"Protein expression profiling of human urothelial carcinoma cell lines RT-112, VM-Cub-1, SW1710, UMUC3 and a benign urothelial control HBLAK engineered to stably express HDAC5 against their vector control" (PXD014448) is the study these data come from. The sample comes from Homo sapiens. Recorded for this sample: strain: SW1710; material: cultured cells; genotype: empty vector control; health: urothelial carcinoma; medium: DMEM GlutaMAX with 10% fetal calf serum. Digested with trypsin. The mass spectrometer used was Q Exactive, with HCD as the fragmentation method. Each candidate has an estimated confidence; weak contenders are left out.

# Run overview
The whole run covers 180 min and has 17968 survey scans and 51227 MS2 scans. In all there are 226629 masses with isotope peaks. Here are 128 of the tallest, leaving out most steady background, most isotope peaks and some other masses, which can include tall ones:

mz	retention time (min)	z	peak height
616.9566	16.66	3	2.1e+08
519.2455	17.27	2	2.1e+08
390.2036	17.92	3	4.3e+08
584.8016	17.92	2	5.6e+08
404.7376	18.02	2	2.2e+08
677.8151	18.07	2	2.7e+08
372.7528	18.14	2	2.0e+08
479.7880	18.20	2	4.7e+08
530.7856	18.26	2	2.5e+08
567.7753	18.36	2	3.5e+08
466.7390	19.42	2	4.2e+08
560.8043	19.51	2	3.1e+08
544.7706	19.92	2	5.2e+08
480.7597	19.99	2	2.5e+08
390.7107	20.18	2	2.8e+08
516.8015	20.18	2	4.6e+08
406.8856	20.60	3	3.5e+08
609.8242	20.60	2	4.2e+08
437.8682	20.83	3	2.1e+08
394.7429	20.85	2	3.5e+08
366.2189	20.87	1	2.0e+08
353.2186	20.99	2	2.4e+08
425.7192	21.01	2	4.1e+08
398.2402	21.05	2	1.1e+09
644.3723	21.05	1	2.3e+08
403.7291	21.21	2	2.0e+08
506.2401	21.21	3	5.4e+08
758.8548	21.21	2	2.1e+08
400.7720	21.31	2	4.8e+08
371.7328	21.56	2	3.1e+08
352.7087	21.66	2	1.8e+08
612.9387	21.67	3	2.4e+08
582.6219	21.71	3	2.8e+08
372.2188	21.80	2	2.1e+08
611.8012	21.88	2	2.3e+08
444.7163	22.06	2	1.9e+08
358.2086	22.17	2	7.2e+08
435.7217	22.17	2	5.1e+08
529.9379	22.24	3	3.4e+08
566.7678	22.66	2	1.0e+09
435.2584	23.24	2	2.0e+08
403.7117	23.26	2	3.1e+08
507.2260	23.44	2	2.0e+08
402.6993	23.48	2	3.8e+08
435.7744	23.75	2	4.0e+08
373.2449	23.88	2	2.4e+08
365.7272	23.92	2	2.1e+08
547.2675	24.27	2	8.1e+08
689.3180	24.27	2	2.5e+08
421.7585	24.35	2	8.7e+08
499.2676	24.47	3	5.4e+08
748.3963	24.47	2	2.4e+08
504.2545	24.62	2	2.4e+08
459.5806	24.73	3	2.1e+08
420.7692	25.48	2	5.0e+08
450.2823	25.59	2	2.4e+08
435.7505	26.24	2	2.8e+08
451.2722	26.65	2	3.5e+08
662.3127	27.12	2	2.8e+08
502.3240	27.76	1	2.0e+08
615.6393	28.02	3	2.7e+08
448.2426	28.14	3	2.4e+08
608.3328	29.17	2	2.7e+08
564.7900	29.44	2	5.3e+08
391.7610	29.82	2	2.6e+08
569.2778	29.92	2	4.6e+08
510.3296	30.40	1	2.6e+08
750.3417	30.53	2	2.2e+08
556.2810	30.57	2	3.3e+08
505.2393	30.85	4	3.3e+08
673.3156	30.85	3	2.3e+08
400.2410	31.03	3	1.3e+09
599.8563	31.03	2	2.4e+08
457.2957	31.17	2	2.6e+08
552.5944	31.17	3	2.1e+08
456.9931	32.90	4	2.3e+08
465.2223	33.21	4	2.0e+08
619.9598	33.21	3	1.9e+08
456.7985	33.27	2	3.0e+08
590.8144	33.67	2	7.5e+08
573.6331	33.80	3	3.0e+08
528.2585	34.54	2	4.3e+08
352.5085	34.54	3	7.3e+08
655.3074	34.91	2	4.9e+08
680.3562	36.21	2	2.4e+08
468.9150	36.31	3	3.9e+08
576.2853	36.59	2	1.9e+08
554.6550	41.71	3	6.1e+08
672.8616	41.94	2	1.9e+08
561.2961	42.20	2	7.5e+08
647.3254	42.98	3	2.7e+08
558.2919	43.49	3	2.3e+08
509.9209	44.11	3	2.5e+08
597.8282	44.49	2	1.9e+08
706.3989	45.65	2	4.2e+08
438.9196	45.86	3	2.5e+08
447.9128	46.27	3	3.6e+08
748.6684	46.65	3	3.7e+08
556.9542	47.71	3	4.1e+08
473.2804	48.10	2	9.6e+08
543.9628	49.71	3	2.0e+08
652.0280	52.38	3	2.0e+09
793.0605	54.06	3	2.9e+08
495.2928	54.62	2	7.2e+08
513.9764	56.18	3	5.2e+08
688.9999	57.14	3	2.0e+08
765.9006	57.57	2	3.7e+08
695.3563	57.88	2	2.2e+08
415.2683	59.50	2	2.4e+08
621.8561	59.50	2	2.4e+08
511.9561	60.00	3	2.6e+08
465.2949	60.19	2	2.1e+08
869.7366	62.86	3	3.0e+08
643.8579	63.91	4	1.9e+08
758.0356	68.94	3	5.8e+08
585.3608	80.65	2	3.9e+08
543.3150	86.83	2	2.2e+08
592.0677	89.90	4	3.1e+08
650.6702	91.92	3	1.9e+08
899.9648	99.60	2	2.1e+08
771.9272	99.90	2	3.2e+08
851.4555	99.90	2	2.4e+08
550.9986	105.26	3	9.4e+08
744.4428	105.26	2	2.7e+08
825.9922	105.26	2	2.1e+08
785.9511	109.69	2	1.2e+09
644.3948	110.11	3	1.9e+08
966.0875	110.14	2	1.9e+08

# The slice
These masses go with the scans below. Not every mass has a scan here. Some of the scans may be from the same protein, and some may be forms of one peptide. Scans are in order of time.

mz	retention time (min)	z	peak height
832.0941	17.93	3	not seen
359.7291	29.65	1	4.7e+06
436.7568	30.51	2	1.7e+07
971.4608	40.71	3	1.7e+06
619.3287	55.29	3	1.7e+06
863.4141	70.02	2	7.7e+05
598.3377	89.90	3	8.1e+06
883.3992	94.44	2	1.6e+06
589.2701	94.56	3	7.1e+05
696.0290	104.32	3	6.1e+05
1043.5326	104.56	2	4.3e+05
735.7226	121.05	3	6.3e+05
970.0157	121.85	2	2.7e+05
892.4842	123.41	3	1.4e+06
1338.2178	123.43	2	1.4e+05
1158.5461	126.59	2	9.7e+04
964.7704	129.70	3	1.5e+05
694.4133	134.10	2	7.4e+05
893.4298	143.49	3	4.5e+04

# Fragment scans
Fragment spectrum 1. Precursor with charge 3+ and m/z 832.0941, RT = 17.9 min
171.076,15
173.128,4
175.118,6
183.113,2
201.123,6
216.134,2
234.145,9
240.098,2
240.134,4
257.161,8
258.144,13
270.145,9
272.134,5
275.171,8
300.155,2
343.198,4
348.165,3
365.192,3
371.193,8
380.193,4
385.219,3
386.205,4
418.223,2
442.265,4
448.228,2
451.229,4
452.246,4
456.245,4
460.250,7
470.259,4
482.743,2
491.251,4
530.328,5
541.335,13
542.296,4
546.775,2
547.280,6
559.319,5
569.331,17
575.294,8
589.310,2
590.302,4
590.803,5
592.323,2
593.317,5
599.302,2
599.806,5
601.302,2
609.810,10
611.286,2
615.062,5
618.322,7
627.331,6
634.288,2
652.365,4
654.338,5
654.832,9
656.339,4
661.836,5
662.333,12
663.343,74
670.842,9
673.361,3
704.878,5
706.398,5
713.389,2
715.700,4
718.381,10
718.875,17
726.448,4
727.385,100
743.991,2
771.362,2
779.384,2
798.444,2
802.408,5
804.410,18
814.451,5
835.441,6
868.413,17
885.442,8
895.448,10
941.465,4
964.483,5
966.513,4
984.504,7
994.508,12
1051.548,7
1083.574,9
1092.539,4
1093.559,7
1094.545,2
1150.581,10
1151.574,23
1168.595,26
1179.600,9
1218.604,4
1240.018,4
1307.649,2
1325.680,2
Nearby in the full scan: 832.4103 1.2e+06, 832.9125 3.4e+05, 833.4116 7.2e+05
Identified fragments:
  275.171 y2
  1307.649 y10
  201.123 b2
  257.161 y2-H2O
  258.144 y2-NH3
  385.219 y3-H2O
  386.205 y3-NH3
  183.113 b2-H2O
  173.128 a2
Proposed peptide: VTITC[Carbamidomethyl]RASQGIRNDLGWYQQK
P(correct): 30%
Close rivals: ISQATAQIKNLM[Oxidation]SQLGTKQ[Deamidated]DSSK (confidence 10%); something unlisted (confidence 60%)
More than one sequence is compatible with the scan.

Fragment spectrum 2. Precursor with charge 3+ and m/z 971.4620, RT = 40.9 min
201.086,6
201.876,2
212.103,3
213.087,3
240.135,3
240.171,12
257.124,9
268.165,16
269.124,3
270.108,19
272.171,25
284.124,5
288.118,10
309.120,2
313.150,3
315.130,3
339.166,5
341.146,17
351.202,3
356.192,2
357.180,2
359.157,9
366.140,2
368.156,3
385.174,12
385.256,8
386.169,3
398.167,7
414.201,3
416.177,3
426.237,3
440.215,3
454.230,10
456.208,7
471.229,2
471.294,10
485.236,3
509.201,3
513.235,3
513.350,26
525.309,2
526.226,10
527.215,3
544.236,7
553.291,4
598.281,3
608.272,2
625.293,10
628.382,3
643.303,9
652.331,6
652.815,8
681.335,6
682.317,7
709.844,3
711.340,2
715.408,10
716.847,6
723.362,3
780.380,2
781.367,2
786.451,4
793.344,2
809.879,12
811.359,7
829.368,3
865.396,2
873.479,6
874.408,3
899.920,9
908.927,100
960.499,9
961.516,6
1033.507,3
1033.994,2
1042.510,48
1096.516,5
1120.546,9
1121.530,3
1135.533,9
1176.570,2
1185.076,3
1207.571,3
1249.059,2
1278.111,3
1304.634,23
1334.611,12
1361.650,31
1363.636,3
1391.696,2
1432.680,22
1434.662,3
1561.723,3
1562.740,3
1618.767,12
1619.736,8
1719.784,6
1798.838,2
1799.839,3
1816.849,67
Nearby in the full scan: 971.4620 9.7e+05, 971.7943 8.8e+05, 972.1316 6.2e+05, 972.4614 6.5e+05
Identified fragments:
  272.171 y2
  385.256 y3
  513.350 y4
  628.382 y5
  715.408 y6
  786.451 y7
  873.479 y8
  960.499 y9
  1120.546 y10
  1207.571 y11
  1304.634 y12
  652.815 y12++
  1361.650 y13
  681.335 y13++
  1432.680 y14
  716.847 y14++
  1561.723 y15
  781.367 y15++
  1618.767 y16
  809.879 y16++
  1719.784 y17
  1816.849 y18
  908.927 y18++
  1042.510 y21++
  1135.533 y23++
  1185.076 y24++
  288.118 b3
  359.157 b4
  416.177 b5
  544.236 b6
  643.303 b7
  829.368 b9
  1096.516 b12
  1798.838 y18-H2O
  1799.839 y18-NH3
  899.920 y18-H2O++
  1033.507 y21-H2O++
  1033.994 y21-NH3++
  270.108 b3-H2O
  341.146 b4-H2O
  398.167 b5-H2O
  526.226 b6-H2O
  527.215 b6-NH3
  625.293 b7-H2O
  682.317 b8-H2O
  811.359 b9-H2O
  1334.611 b15-NH3
  201.086 internal-EA
  257.124 internal-AGQ
  268.165 internal-PGI
  284.124 internal-GEP
  313.150 internal-AGPS
  315.130 internal-GEAG
  356.192 internal-AGQV
  385.174 internal-PTGE
  386.169 internal-EAGQ
  414.201 internal-QVGE
  456.208 internal-PTGEA
Proposed peptide: GTEAGQVGEPGIPTGEAGPSC[Carbamidomethyl]SSASDKLPR
P(correct): 99%

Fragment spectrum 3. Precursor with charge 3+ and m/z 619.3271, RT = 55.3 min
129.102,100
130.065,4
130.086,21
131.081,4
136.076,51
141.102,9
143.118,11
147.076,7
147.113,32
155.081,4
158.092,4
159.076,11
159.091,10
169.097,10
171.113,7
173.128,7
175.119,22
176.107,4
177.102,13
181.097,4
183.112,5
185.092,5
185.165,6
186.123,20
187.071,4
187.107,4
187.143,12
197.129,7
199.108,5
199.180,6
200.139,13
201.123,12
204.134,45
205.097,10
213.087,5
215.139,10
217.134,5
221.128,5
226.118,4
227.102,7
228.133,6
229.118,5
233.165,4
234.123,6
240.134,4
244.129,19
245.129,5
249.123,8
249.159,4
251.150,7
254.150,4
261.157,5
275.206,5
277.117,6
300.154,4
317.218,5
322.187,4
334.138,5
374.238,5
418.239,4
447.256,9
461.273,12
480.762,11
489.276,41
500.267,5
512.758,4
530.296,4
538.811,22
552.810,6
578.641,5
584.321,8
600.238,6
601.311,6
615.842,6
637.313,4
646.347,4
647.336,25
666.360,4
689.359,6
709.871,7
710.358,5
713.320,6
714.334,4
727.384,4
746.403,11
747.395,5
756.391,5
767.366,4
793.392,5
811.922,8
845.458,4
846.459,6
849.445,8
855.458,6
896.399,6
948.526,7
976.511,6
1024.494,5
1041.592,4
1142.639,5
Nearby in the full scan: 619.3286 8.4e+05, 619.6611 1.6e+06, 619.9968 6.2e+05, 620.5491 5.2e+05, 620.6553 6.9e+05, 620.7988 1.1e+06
Identified fragments:
  147.113 y1
  204.134 y2
  317.218 y3
  374.238 y4
  461.273 y5
  647.336 y7
  746.403 y8
  976.511 y10
  186.123 b1
  767.366 b6
  129.102 y1-H2O
  130.086 y1-NH3
  187.107 y2-NH3
  226.118 b2-NH3
  228.133 internal-GLG
  334.138 internal-GFE
Proposed peptide: [Carbamidomethyl]-KGFEFTLMVVGESGLGK
P(correct): 70%
Close rivals: something unlisted (confidence 30%)

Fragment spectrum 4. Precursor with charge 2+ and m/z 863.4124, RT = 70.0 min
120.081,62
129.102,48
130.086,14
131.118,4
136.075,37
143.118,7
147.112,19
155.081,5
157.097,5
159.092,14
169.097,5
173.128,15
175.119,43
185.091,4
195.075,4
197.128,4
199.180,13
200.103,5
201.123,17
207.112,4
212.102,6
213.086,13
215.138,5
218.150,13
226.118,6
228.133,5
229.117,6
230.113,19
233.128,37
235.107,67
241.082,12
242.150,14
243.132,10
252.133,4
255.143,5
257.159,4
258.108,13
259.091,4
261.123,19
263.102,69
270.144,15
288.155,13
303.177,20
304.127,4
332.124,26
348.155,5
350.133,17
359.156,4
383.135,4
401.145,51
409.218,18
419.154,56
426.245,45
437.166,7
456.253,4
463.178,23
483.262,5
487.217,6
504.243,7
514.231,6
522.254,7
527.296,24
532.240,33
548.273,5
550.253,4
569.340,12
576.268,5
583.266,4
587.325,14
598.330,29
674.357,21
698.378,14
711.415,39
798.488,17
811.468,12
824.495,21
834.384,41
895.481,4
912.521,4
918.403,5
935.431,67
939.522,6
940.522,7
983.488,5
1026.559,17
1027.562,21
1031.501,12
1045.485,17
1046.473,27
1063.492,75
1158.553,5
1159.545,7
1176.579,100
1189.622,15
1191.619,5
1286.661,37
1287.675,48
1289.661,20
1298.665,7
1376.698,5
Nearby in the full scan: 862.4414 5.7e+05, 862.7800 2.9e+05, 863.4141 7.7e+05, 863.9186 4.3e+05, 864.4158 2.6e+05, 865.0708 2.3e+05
Identified fragments:
  175.119 y1
  303.177 y2
  587.325 y5
  674.357 y6
  834.384 y7
  935.431 y8
  1063.492 y9
  1176.579 y10
  1289.661 y11
  1376.698 y12
  263.102 b2
  350.133 b3
  437.166 b4
  550.253 b5
  918.403 y8-NH3
  1045.485 y9-H2O
  1046.473 y9-NH3
  1159.545 y10-NH3
  332.124 b3-H2O
  419.154 b4-H2O
  532.240 b5-H2O
  235.107 a2
  522.254 a5
  173.128 internal-SI-CO
  201.123 internal-SI
  212.102 internal-QT-H2O
  228.133 internal-NI
  230.113 internal-QT
  242.150 internal-IQ
  270.144 internal-SSI-H2O
  288.155 internal-SSI
  120.081 imm F
Proposed peptide: DFSSIIQTC[Carbamidomethyl]SGNIQR
P(correct): 99%

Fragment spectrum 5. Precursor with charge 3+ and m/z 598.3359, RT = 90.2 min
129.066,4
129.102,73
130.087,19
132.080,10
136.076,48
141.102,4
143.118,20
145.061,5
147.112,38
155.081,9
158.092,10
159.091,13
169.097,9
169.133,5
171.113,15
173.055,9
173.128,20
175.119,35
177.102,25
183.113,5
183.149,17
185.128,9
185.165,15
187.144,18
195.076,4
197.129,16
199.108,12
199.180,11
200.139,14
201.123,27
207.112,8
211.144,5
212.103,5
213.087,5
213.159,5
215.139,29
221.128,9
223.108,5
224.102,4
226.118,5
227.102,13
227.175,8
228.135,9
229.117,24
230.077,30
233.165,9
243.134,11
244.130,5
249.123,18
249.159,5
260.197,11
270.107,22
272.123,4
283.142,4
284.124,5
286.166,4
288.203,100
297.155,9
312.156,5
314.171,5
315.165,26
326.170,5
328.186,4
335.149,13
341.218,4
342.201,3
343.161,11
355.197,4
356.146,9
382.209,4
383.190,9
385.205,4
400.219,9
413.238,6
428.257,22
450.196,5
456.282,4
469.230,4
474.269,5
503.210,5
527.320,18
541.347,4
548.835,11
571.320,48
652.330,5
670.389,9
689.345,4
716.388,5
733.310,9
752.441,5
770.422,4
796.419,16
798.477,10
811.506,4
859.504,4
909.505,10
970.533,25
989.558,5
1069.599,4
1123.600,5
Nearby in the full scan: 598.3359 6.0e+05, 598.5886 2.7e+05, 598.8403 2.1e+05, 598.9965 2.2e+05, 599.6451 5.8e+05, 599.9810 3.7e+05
Identified fragments:
  147.112 y1
  474.269 y4
  571.320 y5
  286.166 y5++
  171.113 b1
  228.135 b2
  315.165 b3
  428.257 b4
  129.102 y1-H2O
  130.087 y1-NH3
  297.155 b3-H2O
  143.118 a1
  200.139 a2
Proposed peptide: [Carbamidomethyl]-LGSIAEIDLGVPPPVMK
P(correct): 40%
Close rivals: something unlisted (confidence 60%)

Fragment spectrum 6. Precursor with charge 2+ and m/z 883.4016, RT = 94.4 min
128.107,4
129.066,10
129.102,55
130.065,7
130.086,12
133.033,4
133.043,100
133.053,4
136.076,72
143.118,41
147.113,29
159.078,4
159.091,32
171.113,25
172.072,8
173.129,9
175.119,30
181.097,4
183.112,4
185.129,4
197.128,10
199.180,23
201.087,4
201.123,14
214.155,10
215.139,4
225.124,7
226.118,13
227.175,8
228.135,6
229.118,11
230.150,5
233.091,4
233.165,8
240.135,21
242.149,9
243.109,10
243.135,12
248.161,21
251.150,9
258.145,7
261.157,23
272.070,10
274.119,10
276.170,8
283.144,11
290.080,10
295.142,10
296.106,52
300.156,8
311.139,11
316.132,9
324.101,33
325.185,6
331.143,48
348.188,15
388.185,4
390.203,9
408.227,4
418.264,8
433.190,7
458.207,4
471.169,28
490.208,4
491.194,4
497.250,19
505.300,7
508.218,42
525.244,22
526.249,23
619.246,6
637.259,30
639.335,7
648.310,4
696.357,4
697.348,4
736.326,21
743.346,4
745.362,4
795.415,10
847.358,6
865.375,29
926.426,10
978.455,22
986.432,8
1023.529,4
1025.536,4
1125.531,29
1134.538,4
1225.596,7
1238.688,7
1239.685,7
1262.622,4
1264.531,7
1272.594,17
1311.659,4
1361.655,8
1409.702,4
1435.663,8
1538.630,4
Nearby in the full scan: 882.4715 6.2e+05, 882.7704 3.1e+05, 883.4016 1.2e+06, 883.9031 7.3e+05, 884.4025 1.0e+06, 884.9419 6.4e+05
Identified fragments:
  147.113 y1
  261.157 y2
  348.188 y3
  508.218 y4
  637.259 y5
  736.326 y6
  865.375 y7
  433.190 y7++
  978.455 y8
  1125.531 y9
  1272.594 y10
  1435.663 y11
  171.113 b2
  331.143 b3
  129.102 y1-H2O
  130.086 y1-NH3
  490.208 y4-H2O
  491.194 y4-NH3
  619.246 y5-H2O
  847.358 y7-H2O
  143.118 a2
  390.203 internal-FIE
  408.227 internal-FFI
  458.207 internal-YFF
  471.169 internal-C[Carbamidomethyl]YF
  133.043 imm C(cam)
  136.076 imm Y
Proposed peptide: GIC[Carbamidomethyl]YFFIEVEC[Carbamidomethyl]SNK
P(correct): 99%

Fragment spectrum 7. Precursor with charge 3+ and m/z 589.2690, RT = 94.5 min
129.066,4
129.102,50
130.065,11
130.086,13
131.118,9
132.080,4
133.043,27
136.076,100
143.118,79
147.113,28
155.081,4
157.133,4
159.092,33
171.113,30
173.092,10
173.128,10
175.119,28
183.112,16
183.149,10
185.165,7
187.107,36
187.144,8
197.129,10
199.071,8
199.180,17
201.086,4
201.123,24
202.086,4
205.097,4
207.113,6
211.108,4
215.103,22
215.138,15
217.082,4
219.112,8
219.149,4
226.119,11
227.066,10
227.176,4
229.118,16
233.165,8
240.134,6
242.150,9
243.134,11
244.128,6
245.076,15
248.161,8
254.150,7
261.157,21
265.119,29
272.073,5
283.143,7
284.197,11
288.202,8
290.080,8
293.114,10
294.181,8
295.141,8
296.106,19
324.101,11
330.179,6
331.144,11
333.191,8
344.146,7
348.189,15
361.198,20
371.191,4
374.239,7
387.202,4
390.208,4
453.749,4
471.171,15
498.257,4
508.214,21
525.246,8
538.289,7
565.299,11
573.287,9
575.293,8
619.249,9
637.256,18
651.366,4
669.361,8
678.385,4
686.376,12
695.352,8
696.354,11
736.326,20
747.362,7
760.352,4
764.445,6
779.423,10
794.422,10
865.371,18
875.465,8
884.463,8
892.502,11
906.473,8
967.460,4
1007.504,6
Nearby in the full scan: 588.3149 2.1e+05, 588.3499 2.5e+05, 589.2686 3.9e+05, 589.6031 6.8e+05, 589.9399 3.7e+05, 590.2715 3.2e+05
Same neutral mass as scan 6, in a different charge state and at about the same time. The peaks in common include that scan's b3, y1, y2, y3, y4, y5, y6 and y7.
Identified fragments:
  147.113 y1
  261.157 y2
  348.189 y3
  508.214 y4
  637.256 y5
  736.326 y6
  865.371 y7
  171.113 b2
  331.144 b3
  129.102 y1-H2O
  130.086 y1-NH3
  244.128 y2-NH3
  330.179 y3-H2O
  619.249 y5-H2O
  143.118 a2
  471.171 internal-C[Carbamidomethyl]YF
  133.043 imm C(cam)
  136.076 imm Y
Proposed peptide: GIC[Carbamidomethyl]YFFIEVEC[Carbamidomethyl]SNK
P(correct): 99%

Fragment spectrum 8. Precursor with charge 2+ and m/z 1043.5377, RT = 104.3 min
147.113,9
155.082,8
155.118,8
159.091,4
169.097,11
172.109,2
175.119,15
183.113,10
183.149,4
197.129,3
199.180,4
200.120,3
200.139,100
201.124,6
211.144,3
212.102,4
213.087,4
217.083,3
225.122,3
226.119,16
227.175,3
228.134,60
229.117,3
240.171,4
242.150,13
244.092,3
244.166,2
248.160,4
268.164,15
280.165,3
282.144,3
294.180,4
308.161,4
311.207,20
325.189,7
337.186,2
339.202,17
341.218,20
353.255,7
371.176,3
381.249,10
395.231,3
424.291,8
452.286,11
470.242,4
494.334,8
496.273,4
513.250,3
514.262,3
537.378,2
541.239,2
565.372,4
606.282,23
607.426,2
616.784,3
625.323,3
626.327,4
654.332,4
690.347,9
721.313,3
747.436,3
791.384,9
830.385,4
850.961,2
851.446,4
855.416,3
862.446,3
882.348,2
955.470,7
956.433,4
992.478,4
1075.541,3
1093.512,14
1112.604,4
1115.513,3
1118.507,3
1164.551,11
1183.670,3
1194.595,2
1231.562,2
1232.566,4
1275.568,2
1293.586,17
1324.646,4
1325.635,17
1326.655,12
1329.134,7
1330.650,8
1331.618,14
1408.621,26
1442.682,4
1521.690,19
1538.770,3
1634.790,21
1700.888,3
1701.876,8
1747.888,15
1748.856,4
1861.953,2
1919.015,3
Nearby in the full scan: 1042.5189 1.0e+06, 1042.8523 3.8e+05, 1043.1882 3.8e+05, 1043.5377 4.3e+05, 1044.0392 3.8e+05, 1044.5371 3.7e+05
Identified fragments:
  175.119 y1
  606.282 y5
  721.313 y6
  1093.512 y10
  1164.551 y11
  1293.586 y12
  1408.621 y13
  1521.690 y14
  1634.790 y15
  1747.888 y16
  169.097 b2
  226.119 b3
  339.202 b4
  452.286 b5
  565.372 b6
  1275.568 y12-H2O
  311.207 a4
  424.291 a5
  537.378 a6
  268.164 internal-PGI
  381.249 internal-PGII
  494.334 internal-PGIIL
Proposed peptide: APGIILLDEATSALDTSNER
P(correct): 99%

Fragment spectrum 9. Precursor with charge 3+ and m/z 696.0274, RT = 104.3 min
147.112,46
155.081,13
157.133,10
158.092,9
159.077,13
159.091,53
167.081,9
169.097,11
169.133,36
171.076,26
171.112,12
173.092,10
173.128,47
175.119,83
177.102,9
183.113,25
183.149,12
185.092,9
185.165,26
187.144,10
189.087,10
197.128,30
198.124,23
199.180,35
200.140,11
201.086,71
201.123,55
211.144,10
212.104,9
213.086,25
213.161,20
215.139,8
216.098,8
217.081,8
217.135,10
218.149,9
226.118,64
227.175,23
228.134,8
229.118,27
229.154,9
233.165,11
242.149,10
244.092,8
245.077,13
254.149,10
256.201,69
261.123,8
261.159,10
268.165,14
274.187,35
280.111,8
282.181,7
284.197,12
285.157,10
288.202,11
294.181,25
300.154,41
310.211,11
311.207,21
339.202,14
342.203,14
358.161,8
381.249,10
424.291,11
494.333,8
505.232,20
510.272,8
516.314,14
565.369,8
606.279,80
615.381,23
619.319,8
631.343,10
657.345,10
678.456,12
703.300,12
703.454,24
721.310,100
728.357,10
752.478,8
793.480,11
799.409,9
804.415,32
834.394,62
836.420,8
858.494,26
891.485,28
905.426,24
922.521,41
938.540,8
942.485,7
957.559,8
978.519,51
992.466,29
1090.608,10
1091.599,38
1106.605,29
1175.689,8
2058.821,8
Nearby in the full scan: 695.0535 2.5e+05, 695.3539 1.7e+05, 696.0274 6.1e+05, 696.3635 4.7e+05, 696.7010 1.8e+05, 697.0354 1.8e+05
The same neutral mass as scan 8, at another charge and at about the same time. Shared peaks include that scan's b2, b3, b4, b6, y1, y5 and y6.
Identified fragments:
  175.119 y1
  505.232 y4
  606.279 y5
  721.310 y6
  834.394 y7
  905.426 y8
  992.466 y9
  169.097 b2
  226.118 b3
  339.202 b4
  565.369 b6
  678.456 b7
  793.480 b8
  922.521 b9
  158.092 y1-NH3
  703.300 y6-H2O
  198.124 a3
  311.207 a4
  268.165 internal-PGI
  284.197 internal-GII
  300.154 internal-ALD
  342.203 internal-LLD
  358.161 internal-LDE
  381.249 internal-PGII
  494.333 internal-PGIIL
Proposed peptide: APGIILLDEATSALDTSNER
P(correct): 99%

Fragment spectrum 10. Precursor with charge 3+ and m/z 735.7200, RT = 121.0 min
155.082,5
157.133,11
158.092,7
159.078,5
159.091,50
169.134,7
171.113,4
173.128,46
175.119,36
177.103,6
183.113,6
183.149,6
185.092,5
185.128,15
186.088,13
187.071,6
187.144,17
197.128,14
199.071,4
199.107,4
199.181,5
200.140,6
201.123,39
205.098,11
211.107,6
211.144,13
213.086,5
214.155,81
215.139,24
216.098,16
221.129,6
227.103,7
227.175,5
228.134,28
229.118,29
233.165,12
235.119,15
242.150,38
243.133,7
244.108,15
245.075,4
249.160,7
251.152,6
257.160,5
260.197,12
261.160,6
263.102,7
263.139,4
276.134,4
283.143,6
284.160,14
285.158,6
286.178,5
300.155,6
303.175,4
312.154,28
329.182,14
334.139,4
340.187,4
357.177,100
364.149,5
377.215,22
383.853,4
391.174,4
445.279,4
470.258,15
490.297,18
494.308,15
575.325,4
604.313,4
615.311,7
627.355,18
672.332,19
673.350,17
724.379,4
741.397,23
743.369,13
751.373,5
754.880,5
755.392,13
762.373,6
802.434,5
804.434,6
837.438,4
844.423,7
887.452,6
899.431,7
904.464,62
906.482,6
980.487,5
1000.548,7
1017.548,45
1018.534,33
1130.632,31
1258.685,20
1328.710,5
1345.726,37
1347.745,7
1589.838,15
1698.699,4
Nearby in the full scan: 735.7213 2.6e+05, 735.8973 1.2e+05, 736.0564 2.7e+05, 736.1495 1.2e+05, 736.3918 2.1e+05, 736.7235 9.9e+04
Identified fragments:
  175.119 y1
  377.215 y3
  490.297 y4
  627.355 y5
  741.397 y6
  904.464 y7
  1017.548 y8
  1130.632 y9
  1258.685 y10
  1345.726 y11
  171.113 b1
  242.150 b2
  357.177 b3
  470.258 b4
  158.092 y1-NH3
  724.379 y6-NH3
  1328.710 y11-NH3
  214.155 a2
  329.182 a3
  159.078 internal-AD-CO
  177.103 internal-FG-CO
  187.071 internal-AD
  187.144 internal-IT-CO
  197.128 internal-IT-H2O
  199.181 internal-LI-CO
  201.123 internal-DL-CO
  205.098 internal-FG
  215.139 internal-IT
  216.098 internal-SQ
  227.175 internal-LI
  229.118 internal-DL
  233.165 internal-LF-CO
  244.108 internal-GW
  251.152 internal-HI
  261.160 internal-LF
  300.155 internal-ADL
  391.174 internal-FGW
  159.091 imm W
Proposed peptide: [Carbamidomethyl]-LADLFGWSQLIYNHITTR
P(correct): 90%

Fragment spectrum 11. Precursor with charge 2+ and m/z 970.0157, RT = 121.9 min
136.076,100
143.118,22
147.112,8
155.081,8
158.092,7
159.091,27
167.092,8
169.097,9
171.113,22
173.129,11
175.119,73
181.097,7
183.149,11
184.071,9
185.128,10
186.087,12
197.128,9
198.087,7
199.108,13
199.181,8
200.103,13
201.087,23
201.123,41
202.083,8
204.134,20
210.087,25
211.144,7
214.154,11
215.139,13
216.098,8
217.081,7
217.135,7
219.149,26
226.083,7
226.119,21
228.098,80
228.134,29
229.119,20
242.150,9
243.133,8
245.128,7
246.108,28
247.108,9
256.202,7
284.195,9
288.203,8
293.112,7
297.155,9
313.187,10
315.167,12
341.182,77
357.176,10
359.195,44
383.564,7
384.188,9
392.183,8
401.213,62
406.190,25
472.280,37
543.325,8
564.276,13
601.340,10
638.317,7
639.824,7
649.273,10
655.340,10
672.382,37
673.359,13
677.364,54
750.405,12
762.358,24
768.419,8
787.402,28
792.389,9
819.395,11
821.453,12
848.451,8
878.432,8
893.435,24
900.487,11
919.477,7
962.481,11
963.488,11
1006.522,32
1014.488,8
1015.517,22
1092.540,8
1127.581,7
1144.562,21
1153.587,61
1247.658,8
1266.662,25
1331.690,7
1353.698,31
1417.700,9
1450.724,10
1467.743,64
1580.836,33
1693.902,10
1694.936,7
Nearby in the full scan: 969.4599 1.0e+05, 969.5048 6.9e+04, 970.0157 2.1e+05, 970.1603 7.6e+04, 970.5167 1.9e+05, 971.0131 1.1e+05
Identified fragments:
  175.119 y1
  401.213 y3
  564.276 y4
  677.364 y5
  792.389 y6
  893.435 y7
  1006.522 y8
  1153.587 y9
  1266.662 y10
  1353.698 y11
  1467.743 y12
  1580.836 y13
  1693.902 y14
  246.108 b2
  359.195 b3
  472.280 b4
  673.359 b6
  158.092 y1-NH3
  384.188 y3-NH3
  1450.724 y12-NH3
  228.098 b2-H2O
  341.182 b3-H2O
  655.340 b6-H2O
  768.419 b7-H2O
  173.129 internal-SL-CO
  184.071 internal-NS-H2O
  197.128 internal-TL-H2O
  201.123 internal-SL
  202.083 internal-NS
  215.139 internal-TL
  217.081 internal-TD
  228.134 internal-IN
  229.119 internal-DL
  297.155 internal-INS-H2O
  315.167 internal-INS
  392.183 internal-DLY
  136.076 imm Y
Proposed peptide: [Carbamidomethyl]-STLINSLFLTDLYPER
P(correct): 75%
Close rivals: something unlisted (confidence 25%)

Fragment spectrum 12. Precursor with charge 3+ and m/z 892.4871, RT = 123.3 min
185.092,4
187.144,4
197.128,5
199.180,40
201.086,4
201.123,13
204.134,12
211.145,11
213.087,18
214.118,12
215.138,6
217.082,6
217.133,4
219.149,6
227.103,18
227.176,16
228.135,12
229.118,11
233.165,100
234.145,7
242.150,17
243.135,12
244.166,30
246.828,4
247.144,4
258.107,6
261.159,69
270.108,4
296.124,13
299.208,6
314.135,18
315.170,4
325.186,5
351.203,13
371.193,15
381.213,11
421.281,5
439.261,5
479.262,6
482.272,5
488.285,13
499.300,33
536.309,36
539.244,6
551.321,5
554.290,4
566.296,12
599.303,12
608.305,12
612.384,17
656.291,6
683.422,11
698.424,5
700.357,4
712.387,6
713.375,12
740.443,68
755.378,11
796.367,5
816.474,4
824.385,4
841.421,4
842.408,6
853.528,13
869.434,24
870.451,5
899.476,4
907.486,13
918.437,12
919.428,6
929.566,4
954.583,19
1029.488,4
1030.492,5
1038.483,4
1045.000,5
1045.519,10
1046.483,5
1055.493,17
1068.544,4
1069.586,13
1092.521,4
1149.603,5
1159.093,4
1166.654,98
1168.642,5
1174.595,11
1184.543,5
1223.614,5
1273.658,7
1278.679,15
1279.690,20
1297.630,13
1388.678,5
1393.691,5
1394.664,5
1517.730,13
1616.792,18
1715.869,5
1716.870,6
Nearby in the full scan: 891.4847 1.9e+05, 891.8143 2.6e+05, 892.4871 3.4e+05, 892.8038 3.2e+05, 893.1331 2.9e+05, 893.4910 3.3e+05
Identified fragments:
  499.300 y4
  612.384 y5
  683.422 y6
  740.443 y7
  853.528 y8
  954.583 y9
  1166.654 y11
  243.135 b2
  371.193 b3
  599.303 b5
  712.387 b6
  1055.493 b10
  1297.630 b12
  482.272 y4-NH3
  1038.483 b10-NH3
  215.138 a2
  228.135 internal-LGG
  242.150 internal-LGA
  296.124 internal-PDT-H2O
  314.135 internal-PDT
  325.186 internal-LPN
Proposed peptide: LEQLDLGGNDLEVLPDTLGALPNLR
P(correct): 90%

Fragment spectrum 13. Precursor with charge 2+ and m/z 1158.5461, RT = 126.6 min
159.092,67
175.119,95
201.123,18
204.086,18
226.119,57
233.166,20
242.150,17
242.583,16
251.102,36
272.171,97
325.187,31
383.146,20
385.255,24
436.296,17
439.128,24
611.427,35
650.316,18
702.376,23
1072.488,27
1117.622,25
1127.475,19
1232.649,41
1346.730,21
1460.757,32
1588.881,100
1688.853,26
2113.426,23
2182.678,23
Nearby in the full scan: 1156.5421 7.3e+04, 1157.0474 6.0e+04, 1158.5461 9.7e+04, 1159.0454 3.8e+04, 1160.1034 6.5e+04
Identified fragments:
  175.119 y1
  272.171 y2
  385.255 y3
  611.427 y5
  1117.622 y9
  1232.649 y10
  1460.757 y12
  439.128 b3
  251.102 a2
Proposed peptide: DYC[Carbamidomethyl]STDLDLDTEFEILLPR picked at isotope +1
P(correct): 99%

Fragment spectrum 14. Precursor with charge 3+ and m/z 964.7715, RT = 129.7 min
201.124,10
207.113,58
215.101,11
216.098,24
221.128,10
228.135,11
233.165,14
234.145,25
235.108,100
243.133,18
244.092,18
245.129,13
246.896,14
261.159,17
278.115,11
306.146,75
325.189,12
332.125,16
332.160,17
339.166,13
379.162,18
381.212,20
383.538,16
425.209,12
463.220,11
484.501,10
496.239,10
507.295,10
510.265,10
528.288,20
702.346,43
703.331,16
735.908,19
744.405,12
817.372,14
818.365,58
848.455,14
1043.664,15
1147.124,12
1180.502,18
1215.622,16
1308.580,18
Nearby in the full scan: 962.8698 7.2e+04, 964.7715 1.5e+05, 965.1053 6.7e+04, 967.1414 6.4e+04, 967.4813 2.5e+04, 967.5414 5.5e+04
Identified fragments:
  234.145 y2
  381.212 y3
  528.288 y4
  702.346 y6
  817.372 y7
  1180.502 y10
  1308.580 y12
  235.108 b2
  306.146 b3
  510.265 y4-H2O
  207.113 a2
  215.101 internal-DV
  233.165 internal-FL-CO
  243.133 internal-LE
  244.092 internal-DGA
  245.129 internal-FP
  261.159 internal-FL
  332.160 internal-FPS
  703.331 internal-PSFLEE
Proposed peptide: SFAFPSFLEEDVVDGADTFDSSFFSK picked at isotope +1
P(correct): 90%

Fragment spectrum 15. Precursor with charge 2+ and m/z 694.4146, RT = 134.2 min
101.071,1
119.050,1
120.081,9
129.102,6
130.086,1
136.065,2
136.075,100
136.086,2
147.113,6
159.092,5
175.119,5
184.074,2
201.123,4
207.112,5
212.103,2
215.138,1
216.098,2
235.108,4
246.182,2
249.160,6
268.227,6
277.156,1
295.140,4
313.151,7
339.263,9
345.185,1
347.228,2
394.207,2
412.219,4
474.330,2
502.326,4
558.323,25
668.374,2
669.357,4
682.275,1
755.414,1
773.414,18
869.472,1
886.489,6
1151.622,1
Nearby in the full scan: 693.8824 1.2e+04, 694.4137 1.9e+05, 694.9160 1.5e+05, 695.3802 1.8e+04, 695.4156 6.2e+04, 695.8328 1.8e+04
Identified fragments:
  147.113 y1
  246.182 y2
  347.228 y3
  558.323 y5
  773.414 y7
  886.489 y8
  268.227 b1
  339.263 b2
  502.326 b3
  129.102 y1-H2O
  130.086 y1-NH3
  668.374 y6-H2O
  669.357 y6-NH3
  869.472 y8-NH3
  474.330 a3
  201.123 internal-LS
  207.112 internal-AY-CO
  212.103 internal-PN
  216.098 internal-SQ
  235.108 internal-AY
  249.160 internal-YL-CO
  277.156 internal-YL
  295.140 internal-SQP-H2O
  313.151 internal-SQP
  412.219 internal-PNTV
  101.071 imm Q
  136.075 imm Y
Proposed peptide: [Myristoyl]-GAYLSQPNTVK
P(correct): 90%

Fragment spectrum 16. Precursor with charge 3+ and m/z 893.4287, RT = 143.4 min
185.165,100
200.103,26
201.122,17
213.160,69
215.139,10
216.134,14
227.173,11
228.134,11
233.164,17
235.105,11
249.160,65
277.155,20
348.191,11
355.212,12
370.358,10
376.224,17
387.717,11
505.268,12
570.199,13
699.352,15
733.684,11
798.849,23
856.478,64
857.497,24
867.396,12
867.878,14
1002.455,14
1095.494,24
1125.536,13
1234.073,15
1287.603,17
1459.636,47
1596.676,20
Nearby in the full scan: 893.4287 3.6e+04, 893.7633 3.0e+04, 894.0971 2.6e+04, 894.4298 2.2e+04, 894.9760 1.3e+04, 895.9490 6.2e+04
Identified fragments:
  1002.455 y8
  1287.603 y11
  1459.636 y13
  1596.676 y14
  798.849 y14++
  867.396 y15++
  1095.494 y19++
  213.160 b2
  376.224 b3
  185.165 a2
  249.160 internal-LY-CO
  277.155 internal-LY
  505.268 internal-LYID
Proposed peptide: VLYIDIDIHHGDGVEEAFYTTDR
P(correct): 90%

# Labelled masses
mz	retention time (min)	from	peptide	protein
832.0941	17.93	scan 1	VTITC[Carbamidomethyl]RASQGIRNDLGWYQQK (only a guess)	-
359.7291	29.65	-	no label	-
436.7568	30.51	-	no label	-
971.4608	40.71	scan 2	GTEAGQVGEPGIPTGEAGPSC[Carbamidomethyl]SSASDKLPR	PPM1G
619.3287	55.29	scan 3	[Carbamidomethyl]-KGFEFTLMVVGESGLGK (uncertain)	SEPTIN2, if the peptide is right
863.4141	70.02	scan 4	DFSSIIQTC[Carbamidomethyl]SGNIQR	STX12
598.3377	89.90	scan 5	[Carbamidomethyl]-LGSIAEIDLGVPPPVMK (only a guess)	SRRT, if the peptide is right
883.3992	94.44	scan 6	GIC[Carbamidomethyl]YFFIEVEC[Carbamidomethyl]SNK	CNDP2
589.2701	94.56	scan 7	GIC[Carbamidomethyl]YFFIEVEC[Carbamidomethyl]SNK	CNDP2
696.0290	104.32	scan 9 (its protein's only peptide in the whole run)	APGIILLDEATSALDTSNER	ABCB6 (rests on one peptide)
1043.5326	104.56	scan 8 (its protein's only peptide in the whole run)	APGIILLDEATSALDTSNER	ABCB6 (rests on one peptide)
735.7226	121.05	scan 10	[Carbamidomethyl]-LADLFGWSQLIYNHITTR	ADD1
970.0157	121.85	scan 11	[Carbamidomethyl]-STLINSLFLTDLYPER (uncertain)	SEPTIN2, if the peptide is right
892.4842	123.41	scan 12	LEQLDLGGNDLEVLPDTLGALPNLR	SCRIB
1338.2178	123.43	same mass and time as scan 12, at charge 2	LEQLDLGGNDLEVLPDTLGALPNLR	SCRIB
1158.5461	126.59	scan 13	DYC[Carbamidomethyl]STDLDLDTEFEILLPR picked at isotope +1	RNF213
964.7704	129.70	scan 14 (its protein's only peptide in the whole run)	SFAFPSFLEEDVVDGADTFDSSFFSK picked at isotope +1	RHBDF2 (rests on one peptide)
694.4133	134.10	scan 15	[Myristoyl]-GAYLSQPNTVK	PPM1G
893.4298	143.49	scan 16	VLYIDIDIHHGDGVEEAFYTTDR	HDAC1 (or a close relative)

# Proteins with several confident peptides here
- Scans 2 and 15: 2 peptides of Protein phosphatase 1G (PPM1G, O15355). These scans cover residues 2-12 and 221-250 of its 546 residues.